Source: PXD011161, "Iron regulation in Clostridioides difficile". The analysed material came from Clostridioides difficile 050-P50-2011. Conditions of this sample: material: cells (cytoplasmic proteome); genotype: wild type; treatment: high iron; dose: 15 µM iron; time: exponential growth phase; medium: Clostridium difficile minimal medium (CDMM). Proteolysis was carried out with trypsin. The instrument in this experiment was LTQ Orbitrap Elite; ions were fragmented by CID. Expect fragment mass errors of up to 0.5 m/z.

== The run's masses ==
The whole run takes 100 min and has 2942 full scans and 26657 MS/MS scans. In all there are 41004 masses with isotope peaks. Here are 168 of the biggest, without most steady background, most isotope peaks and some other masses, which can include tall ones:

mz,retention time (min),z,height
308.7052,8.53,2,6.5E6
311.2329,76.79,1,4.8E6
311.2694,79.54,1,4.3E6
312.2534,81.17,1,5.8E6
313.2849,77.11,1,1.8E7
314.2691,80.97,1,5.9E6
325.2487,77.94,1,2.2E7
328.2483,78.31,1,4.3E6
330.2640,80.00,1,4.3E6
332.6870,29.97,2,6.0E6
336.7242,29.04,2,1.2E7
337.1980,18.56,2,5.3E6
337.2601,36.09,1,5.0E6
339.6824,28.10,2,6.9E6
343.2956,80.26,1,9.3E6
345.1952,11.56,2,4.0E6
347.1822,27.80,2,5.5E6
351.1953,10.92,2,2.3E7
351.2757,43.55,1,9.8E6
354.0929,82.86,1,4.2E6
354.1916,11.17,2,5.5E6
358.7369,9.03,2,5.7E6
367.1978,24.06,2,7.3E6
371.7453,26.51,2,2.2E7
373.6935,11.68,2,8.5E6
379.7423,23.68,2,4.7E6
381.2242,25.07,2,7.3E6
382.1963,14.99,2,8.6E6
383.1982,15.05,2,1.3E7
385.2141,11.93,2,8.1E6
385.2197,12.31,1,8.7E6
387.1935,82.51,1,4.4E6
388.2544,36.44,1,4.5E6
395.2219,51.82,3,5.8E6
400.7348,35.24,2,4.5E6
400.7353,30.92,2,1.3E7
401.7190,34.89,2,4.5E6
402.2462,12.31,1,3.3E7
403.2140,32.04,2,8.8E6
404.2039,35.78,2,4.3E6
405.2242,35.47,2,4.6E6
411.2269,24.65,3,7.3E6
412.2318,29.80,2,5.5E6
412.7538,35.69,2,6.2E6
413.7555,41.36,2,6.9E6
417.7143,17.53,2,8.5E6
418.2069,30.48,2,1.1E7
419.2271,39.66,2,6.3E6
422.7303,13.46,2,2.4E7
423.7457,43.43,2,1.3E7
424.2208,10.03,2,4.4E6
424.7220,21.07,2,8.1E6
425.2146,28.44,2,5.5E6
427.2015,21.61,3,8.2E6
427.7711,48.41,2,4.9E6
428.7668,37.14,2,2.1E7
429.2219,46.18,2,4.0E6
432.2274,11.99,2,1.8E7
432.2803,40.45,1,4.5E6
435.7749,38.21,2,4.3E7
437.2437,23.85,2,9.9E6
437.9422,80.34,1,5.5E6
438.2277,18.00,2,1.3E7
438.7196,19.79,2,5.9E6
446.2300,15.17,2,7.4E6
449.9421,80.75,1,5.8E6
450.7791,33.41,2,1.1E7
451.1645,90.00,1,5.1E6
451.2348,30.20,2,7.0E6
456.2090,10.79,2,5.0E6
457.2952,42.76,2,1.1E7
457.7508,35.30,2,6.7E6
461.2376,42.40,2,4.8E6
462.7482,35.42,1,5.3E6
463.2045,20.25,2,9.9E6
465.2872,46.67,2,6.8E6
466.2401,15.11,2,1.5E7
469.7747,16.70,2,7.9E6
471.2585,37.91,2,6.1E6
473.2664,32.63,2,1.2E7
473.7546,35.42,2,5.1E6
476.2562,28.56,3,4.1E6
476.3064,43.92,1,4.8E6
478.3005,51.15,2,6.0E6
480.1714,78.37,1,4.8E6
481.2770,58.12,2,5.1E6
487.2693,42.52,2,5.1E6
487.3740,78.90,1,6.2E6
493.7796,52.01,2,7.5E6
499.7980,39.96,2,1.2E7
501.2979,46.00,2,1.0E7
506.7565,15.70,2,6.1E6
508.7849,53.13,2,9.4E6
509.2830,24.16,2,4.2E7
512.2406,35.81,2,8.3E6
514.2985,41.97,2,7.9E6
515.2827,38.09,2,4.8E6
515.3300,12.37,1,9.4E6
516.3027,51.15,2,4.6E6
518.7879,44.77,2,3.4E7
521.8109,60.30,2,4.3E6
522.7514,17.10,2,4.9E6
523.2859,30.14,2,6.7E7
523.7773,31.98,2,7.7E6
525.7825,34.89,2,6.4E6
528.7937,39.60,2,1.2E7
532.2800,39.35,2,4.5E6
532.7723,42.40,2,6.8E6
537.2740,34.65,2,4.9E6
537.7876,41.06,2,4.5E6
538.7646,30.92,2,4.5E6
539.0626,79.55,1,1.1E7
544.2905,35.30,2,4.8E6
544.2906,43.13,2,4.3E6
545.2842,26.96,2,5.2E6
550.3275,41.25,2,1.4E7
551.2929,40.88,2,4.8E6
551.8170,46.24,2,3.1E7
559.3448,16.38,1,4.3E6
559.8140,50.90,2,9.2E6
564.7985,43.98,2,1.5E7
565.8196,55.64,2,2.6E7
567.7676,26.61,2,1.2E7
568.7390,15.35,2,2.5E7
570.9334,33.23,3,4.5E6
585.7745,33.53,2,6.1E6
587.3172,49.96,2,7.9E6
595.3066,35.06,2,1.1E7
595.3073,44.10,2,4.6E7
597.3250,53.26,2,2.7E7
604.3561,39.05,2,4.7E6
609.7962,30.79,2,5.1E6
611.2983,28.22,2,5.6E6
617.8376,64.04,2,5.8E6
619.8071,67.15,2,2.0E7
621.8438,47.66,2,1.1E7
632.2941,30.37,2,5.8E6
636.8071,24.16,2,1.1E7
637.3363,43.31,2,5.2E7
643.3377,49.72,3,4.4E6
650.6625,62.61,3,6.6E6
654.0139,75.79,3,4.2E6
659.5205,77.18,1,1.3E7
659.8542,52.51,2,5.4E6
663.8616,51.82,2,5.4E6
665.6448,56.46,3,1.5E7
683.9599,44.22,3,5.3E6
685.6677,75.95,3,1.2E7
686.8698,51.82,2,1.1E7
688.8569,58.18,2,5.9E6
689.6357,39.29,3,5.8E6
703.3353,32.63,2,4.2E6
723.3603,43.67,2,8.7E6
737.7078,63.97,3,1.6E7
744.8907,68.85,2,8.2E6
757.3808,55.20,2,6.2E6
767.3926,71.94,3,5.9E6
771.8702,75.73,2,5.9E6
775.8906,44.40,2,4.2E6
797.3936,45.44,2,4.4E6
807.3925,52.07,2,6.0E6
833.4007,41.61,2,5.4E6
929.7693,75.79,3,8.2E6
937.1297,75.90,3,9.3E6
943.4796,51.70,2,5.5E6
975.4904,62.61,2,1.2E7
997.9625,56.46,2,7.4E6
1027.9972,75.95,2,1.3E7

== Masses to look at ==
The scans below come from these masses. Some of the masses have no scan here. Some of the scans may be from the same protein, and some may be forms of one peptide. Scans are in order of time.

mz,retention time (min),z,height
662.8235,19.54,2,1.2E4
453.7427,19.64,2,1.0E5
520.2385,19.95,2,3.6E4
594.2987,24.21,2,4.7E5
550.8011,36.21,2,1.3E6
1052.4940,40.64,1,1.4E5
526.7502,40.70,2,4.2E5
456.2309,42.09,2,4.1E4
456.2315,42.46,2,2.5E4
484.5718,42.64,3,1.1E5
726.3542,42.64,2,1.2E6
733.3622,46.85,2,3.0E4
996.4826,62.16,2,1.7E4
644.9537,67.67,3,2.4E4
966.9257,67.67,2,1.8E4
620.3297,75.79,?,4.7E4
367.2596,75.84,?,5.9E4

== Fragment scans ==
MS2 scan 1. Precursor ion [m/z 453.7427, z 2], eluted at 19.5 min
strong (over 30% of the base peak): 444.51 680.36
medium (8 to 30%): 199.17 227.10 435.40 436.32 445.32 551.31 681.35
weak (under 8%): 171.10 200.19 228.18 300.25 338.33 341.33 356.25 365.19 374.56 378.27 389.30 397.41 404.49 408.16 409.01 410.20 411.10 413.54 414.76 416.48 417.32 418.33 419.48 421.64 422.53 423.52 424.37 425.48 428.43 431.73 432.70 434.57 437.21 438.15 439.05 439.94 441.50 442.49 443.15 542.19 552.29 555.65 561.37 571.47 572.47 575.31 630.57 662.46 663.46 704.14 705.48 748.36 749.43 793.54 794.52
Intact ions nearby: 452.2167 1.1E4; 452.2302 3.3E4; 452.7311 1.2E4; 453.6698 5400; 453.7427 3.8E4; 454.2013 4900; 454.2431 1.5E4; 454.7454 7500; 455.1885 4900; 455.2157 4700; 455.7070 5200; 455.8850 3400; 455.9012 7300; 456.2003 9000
Fragment matches: y5 = 551.31; y6 +E = 680.36; b2 +LL = 227.10; b3 +E = 356.25; a2 = 199.17; precursor-H2O++ = 444.51; y5 M+1 = 552.29; y6 M+1 = 681.35
Candidate sequences: {"LLESSTEK": "90%"}

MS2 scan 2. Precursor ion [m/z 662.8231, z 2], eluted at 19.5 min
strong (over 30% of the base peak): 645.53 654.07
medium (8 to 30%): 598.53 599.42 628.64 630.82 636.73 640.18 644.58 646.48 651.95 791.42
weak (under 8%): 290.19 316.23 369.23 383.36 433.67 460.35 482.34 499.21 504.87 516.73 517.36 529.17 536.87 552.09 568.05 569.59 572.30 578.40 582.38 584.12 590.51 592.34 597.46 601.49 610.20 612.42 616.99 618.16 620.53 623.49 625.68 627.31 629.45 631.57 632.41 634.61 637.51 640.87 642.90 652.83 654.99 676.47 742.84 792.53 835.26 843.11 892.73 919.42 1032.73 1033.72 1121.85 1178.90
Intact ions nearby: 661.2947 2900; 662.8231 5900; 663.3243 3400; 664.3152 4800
Fragment matches: y6 = 676.47; y7 +D = 791.42; y8 +K = 919.42; y9 +L = 1032.73; y10++ +Y = 598.53; b4-NH3 = 517.36; b5-NH3 = 632.41; precursor-H2O++ = 654.07; y7 M+1 = 792.53
Candidate sequences: {"EYLKDENSQAK": "90%"}

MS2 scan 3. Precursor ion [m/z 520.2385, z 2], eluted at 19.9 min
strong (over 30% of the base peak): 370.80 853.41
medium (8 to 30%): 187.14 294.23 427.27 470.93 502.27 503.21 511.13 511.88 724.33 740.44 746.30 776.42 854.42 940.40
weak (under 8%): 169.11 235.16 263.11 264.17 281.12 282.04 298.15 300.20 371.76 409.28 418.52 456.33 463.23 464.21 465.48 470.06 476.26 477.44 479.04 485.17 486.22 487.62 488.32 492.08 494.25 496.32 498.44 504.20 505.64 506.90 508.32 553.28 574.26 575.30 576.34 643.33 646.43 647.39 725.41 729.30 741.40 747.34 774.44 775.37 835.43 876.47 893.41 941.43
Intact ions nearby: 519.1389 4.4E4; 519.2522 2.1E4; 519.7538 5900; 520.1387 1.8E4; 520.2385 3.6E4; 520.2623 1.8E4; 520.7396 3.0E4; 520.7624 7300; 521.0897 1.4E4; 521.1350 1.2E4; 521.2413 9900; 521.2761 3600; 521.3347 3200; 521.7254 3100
Fragment matches: y2 +FK = 294.23; y3 +D = 409.28; y4 +S = 496.32; y5 +G = 553.28; y7 +GN = 724.33; y8 +E = 853.41; y8++ = 427.27; y9 +S = 940.40; y9++ = 470.93; b2 +VS = 187.14; b8 = 746.30; b9 +F = 893.41; y8-H2O = 835.43; b2-H2O = 169.11; b3-H2O = 298.15; b8-NH3 = 729.30; b9-NH3 = 876.47; precursor-H2O++ = 511.13; y7 M+1 = 725.41; b8 M+1 = 747.34; y8 M+1 = 854.42; y9 M+1 = 941.43
Candidate sequences: {"VSEGNGSDFK": "99%"}

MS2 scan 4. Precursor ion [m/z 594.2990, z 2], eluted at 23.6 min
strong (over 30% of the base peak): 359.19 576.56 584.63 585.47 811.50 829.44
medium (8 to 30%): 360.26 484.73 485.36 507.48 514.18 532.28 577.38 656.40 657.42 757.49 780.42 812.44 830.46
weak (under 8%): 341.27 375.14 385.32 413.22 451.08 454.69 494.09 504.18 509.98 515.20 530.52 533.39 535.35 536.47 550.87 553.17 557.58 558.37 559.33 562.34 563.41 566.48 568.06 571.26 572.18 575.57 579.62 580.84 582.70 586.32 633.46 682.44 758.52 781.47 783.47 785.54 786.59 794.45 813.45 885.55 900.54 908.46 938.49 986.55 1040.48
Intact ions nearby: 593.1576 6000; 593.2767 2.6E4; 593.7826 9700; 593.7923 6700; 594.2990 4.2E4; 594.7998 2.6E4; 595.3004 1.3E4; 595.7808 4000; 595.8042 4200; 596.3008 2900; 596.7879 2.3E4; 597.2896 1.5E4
Fragment matches: y3 +PDK = 359.19; y6 +PTV = 656.40; y7 +T = 757.49; y8 +Q = 885.55; y9 +T = 986.55; b5 = 532.28; b8 +PTV = 829.44; y3-H2O = 341.27; b4-H2O = 413.22; b5-H2O = 514.18; b8-H2O = 811.50; b9-H2O = 908.46; precursor-H2O++ = 585.47; y3 M+1 = 360.26; b5 M+1 = 533.39; y6 M+1 = 657.42; y7 M+1 = 758.52; b8 M+1 = 830.46
Candidate sequences: {"SNTQTPTVPDK": "99%"}

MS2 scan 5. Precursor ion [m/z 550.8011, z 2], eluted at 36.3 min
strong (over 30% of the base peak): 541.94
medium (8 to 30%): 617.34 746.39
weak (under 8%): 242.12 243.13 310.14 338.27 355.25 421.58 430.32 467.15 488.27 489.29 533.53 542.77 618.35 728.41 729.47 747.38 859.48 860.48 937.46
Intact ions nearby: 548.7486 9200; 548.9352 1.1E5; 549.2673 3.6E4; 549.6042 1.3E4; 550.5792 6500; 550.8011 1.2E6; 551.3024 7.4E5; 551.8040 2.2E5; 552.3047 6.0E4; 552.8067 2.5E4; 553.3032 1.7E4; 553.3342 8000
Fragment matches: y4 = 488.27; y5 +E = 617.34; y6 +E = 746.39; y7 +I = 859.48; y7++ = 430.32; b3 +QLI = 355.25; y6-H2O = 728.41; b3-NH3 = 338.27; b8-NH3 = 937.46; precursor-H2O++ = 541.94; y4 M+1 = 489.29; y5 M+1 = 618.35; y6 M+1 = 747.38; y7 M+1 = 860.48
Candidate sequences: {"QLIEENNLK": "98%"}

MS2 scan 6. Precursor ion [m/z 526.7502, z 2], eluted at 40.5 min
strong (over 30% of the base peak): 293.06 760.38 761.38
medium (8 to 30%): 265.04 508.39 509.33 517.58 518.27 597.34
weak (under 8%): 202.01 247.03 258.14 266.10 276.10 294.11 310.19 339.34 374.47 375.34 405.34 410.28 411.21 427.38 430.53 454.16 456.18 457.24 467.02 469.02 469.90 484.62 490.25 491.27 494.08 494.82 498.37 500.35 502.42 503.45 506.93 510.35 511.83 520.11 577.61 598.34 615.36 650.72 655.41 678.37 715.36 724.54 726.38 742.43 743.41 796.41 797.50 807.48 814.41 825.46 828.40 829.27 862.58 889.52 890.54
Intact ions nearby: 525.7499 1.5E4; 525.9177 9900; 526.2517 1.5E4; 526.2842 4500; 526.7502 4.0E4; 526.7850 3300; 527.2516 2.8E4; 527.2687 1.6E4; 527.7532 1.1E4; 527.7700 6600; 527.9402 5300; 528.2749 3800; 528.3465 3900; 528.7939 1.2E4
Fragment matches: y2 +YK = 310.19; y5 +SSI = 597.34; y6 +Y = 760.38; y7 +E = 889.52; b2 +YE = 293.06; b3 +Y = 456.18; b2-NH3 = 276.10; a2 = 265.04; precursor-H2O++ = 517.58; b3 M+1 = 457.24; y5 M+1 = 598.34; y6 M+1 = 761.38; y7 M+1 = 890.54
Candidate sequences: {"YEYSSIYK": "99%"}

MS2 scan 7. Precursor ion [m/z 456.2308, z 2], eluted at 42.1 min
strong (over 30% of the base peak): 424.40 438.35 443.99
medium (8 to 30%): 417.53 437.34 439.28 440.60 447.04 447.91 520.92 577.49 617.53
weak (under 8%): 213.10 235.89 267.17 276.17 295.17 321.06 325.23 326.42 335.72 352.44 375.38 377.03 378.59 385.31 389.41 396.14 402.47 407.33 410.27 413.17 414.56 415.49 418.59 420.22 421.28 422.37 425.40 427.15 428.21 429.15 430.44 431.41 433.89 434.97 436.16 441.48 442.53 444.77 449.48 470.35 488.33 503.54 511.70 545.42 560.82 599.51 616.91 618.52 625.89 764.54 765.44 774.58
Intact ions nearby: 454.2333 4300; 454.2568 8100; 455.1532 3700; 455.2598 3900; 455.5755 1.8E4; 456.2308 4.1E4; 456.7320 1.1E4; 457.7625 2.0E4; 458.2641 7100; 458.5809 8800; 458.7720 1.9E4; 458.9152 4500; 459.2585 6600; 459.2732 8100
Fragment matches: y3 +LEK = 389.41; y5 +EV = 617.53; y6 +F = 764.54; b2 +M[Oxidation]F = 295.17; b3 +E = 424.40; b6 +VLE = 765.44; y5-H2O = 599.51; a2 = 267.17; b3 M+1 = 425.40
Candidate sequences: {"M[Oxidation]FEVLEK": "98%"}

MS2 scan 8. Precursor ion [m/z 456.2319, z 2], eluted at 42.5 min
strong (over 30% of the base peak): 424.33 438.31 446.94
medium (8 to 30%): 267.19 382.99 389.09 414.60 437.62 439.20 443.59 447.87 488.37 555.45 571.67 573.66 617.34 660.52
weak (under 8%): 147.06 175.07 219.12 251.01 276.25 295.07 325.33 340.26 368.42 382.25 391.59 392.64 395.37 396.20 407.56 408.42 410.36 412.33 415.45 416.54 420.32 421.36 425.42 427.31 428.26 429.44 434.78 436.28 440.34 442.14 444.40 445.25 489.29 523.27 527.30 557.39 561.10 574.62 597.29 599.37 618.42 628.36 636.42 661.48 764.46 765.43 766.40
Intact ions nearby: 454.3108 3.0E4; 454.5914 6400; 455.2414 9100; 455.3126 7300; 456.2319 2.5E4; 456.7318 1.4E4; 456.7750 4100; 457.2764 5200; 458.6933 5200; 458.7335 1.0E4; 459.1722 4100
The same precursor as scan 7 and at about the same time. The peaks in common include that scan's b2, b3, y3, y5 and y6.
Fragment matches: y1 +K = 147.06; y2 +E = 276.25; y3 +L = 389.09; y4 +V = 488.37; y5 +E = 617.34; y6 +F = 764.46; y6++ = 382.99; b2 +M[Oxidation]F = 295.07; b3 +E = 424.33; b4 +V = 523.27; b5 +L = 636.42; y5-H2O = 599.37; a2 = 267.19; a3 = 396.20; precursor-H2O++ = 446.94; b3 M+1 = 425.42; y4 M+1 = 489.29
Candidate sequences: {"M[Oxidation]FEVLEK": "99%"}

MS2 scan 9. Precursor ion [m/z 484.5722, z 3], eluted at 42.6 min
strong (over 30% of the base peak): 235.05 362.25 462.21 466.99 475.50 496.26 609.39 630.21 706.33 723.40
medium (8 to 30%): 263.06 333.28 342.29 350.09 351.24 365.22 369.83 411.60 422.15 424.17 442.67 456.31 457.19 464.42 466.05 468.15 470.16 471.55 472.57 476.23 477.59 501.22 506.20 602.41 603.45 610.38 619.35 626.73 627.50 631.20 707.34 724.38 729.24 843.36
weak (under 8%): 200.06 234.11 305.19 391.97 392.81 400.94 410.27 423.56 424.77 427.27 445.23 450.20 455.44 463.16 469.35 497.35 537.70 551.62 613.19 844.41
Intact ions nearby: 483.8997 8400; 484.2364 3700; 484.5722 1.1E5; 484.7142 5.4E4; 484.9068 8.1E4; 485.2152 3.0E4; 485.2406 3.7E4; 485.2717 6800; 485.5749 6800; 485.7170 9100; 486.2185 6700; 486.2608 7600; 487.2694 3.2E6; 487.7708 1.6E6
Fragment matches: y2 +SK = 234.11; y3 +V = 333.28; y4 +Y = 496.26; y5 +L = 609.39; y5++ = 305.19; y6 +N = 723.40; y6++ = 362.25; y7++ +V = 411.60; y8++ +E = 476.23; y11++ +EGD = 626.73; b2 +AQ = 200.06; b5 +EGD = 501.22; b6 +E = 630.21; b7 +V = 729.24; b7++ = 365.22; b8 +N = 843.36; b8++ = 422.15; b6-NH3 = 613.19; y4 M+1 = 497.35; y5 M+1 = 610.38; b6 M+1 = 631.20; y6 M+1 = 724.38; b8 M+1 = 844.41
Candidate sequences: {"AQEGDEVNLYVSK": "99%"}

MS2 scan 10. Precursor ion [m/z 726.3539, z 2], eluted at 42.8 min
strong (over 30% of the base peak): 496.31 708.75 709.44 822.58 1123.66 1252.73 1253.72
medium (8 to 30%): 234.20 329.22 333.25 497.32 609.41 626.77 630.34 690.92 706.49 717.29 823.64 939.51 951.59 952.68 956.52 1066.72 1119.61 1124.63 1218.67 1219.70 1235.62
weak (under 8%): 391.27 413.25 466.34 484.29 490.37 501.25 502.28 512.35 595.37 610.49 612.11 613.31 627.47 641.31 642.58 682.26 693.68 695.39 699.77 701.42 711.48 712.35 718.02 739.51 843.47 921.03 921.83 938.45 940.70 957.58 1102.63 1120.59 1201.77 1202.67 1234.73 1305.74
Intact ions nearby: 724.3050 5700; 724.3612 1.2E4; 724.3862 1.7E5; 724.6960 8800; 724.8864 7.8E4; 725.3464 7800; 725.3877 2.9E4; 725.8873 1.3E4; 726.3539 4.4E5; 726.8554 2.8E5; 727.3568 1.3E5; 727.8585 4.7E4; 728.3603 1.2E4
The same neutral mass as scan 9, in a different charge state and at about the same time. Shared peaks include that scan's b5, b6, b8, y2, y3, y4, y5 and y11++.
Fragment matches: y2 +SK = 234.20; y3 +V = 333.25; y4 +Y = 496.31; y5 +L = 609.41; y7 +VN = 822.58; y8 +E = 951.59; y9 +D = 1066.72; y10 +G = 1123.66; y11 +E = 1252.73; y11++ = 626.77; y12++ +Q = 690.92; b3 +AQE = 329.22; b5 +GD = 501.25; b6 +E = 630.34; b8 +VN = 843.47; b9 +L = 956.52; b10 +Y = 1119.61; b11 +V = 1218.67; b12 +S = 1305.74; y6-NH3 = 706.49; y11-H2O = 1234.73; y11-NH3 = 1235.62; b5-NH3 = 484.29; b7-H2O = 711.48; b9-H2O = 938.45; b9-NH3 = 939.51; b10-NH3 = 1102.63; b11-NH3 = 1201.77; a7 = 701.42; precursor-H2O++ = 717.29; y4 M+1 = 497.32; b5 M+1 = 502.28; y5 M+1 = 610.49; y7 M+1 = 823.64; b9-NH3 M+1 = 940.70; y8 M+1 = 952.68; b9 M+1 = 957.58; b10 M+1 = 1120.59; y10 M+1 = 1124.63; b11-NH3 M+1 = 1202.67; b11 M+1 = 1219.70; y11 M+1 = 1253.72
Candidate sequences: {"AQEGDEVNLYVSK": "99%"}

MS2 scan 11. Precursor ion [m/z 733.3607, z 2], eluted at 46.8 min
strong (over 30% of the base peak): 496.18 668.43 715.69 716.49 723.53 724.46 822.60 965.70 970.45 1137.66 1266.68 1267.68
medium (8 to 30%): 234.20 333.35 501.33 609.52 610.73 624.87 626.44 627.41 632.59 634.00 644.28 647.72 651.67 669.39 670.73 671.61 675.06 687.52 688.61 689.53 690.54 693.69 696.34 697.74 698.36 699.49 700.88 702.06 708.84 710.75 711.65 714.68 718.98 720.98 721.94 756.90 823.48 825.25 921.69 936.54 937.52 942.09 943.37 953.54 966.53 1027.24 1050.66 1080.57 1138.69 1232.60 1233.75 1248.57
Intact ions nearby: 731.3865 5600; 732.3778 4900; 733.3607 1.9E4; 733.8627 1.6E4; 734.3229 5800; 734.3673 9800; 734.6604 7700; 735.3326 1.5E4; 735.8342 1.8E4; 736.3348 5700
Compared with scan 9, the neutral mass is about 14.01 Da heavier. The peaks in common include that scan's b5, y2, y3, y4, y5 and y6. Moved by the same mass, divided by the ion's charge: that scan's b6 to 644.28, y11++ to 634.00.
Fragment matches: y2 +SK = 234.20; y3 +V = 333.35; y4 +Y = 496.18; y5 +L = 609.52; y6 +N = 723.53; y7 +V = 822.60; y8 +E[Methyl] = 965.70; y9 +D = 1080.57; y10 +G = 1137.66; y11 +E = 1266.68; y11++ = 634.00; b5 = 501.33; b6 +E[Methyl] = 644.28; b9 +VNL = 970.45; b11 +YV = 1232.60; b6-H2O = 626.44; b9-NH3 = 953.54; y7 M+1 = 823.48; y8 M+1 = 966.53; y10 M+1 = 1138.69; b11 M+1 = 1233.75; y11 M+1 = 1267.68
Candidate sequences: {"AQEGDE[Methyl]VNLYVSK": "90%"}

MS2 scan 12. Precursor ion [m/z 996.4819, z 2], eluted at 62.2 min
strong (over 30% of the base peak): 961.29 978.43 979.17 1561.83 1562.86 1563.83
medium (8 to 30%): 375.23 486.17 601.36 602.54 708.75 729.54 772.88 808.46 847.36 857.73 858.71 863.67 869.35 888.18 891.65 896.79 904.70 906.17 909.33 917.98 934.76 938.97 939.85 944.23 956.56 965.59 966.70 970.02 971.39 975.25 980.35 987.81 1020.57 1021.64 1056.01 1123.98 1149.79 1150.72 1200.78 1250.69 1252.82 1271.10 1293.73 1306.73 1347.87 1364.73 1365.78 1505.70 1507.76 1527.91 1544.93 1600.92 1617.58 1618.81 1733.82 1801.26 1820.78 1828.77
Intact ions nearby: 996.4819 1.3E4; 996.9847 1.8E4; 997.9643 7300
Fragment matches: no ion series assigned
Candidate sequences: not identified

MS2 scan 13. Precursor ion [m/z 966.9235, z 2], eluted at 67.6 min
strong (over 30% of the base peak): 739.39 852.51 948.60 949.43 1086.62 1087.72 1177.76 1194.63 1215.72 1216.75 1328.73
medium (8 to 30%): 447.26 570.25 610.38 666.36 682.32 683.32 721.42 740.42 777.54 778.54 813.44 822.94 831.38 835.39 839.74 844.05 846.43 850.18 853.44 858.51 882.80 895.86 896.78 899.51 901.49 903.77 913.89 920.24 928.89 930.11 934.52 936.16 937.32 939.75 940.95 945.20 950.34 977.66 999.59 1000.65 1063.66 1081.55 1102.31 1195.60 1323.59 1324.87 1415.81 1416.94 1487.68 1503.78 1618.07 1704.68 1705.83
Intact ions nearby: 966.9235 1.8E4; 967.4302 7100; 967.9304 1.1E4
Fragment matches: y4 = 447.26; y5 +Y = 610.38; y6 +E = 739.39; y7 +I = 852.51; y8 +F = 999.59; y9 +S = 1086.62; y10 +E = 1215.72; y11 +I = 1328.73; y12 +S = 1415.81; b9 = 934.52; b10 +F = 1081.55; b11 +I = 1194.63; b12 +E = 1323.59; y6-H2O = 721.42; y6 M+1 = 740.42; y7 M+1 = 853.44; y8 M+1 = 1000.65; y9 M+1 = 1087.72; b11 M+1 = 1195.60; y10 M+1 = 1216.75; y12 M+1 = 1416.94
Candidate sequences: {"NNSDSSIESFIEYGENK": "99%"}

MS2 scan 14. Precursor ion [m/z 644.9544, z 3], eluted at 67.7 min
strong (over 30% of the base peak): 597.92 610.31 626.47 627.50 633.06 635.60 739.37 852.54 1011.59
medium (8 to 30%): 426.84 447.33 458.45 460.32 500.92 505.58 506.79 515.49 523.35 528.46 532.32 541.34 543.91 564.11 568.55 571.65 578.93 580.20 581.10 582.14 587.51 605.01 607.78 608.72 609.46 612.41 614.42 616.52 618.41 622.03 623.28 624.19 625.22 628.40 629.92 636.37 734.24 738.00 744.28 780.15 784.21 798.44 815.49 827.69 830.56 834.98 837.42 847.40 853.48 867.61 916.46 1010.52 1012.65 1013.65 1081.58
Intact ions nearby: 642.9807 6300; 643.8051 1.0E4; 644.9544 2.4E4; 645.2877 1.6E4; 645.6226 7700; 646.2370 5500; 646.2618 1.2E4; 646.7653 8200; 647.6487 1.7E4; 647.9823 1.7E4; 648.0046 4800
Same neutral mass as scan 13, in a different charge state and at about the same time. Shared peaks include scan 13's b10, y4, y5, y6 and y7.
Fragment matches: y4 = 447.33; y5 +Y = 610.31; y6 +E = 739.37; y7 +I = 852.54; y9++ +SF = 543.91; b8 = 847.40; b10 +SF = 1081.58; b10++ = 541.34; b11++ +I = 597.92; b9-H2O = 916.46; y7 M+1 = 853.48
Candidate sequences: {"NNSDSSIESFIEYGENK": "90%"}

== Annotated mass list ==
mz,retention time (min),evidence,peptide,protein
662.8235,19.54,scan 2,EYLKDENSQAK,Mannonate oxidoreductase (A0A9P3YRZ2)
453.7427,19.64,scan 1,LLESSTEK,Mannonate oxidoreductase (A0A9P3YRZ2)
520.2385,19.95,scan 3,VSEGNGSDFK,PTS transporter subunit EIIC (A0A9P3U3Y3)
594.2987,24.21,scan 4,SNTQTPTVPDK,non-specific serine/threonine protein kinase (A0AB74R2A2)
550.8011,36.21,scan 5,QLIEENNLK,non-specific serine/threonine protein kinase (A0AB74R2A2)
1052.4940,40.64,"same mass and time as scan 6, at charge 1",YEYSSIYK,non-specific serine/threonine protein kinase (A0AB74R2A2)
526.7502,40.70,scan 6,YEYSSIYK,non-specific serine/threonine protein kinase (A0AB74R2A2)
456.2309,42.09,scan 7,M[Oxidation]FEVLEK,Mannonate oxidoreductase (A0A9P3YRZ2)
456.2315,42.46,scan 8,M[Oxidation]FEVLEK,Mannonate oxidoreductase (A0A9P3YRZ2)
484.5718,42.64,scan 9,AQEGDEVNLYVSK,non-specific serine/threonine protein kinase (A0AB74R2A2)
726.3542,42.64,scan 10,AQEGDEVNLYVSK,non-specific serine/threonine protein kinase (A0AB74R2A2)
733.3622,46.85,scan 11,AQEGDE[Methyl]VNLYVSK,non-specific serine/threonine protein kinase (A0AB74R2A2)
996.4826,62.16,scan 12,unassigned,-
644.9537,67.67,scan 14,NNSDSSIESFIEYGENK,Mannonate oxidoreductase (A0A9P3YRZ2)
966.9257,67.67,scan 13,NNSDSSIESFIEYGENK,Mannonate oxidoreductase (A0A9P3YRZ2)
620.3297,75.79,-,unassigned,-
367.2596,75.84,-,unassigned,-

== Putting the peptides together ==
- Scans 1, 2, 7, 8, 13 and 14: 4 peptides of Mannonate oxidoreductase (KRQ00_002711, A0A9P3YRZ2). These scans cover residues 9-16, 108-118, 191-207 and 281-287 of its 598 residues.
- Scans 4, 5, 6, 9, 10 and 11: 4 peptides of non-specific serine/threonine protein kinase (prkC_2, A0AB74R2A2). These scans cover residues 493-501, 507-514, 530-542 and 547-557 of its 671 residues.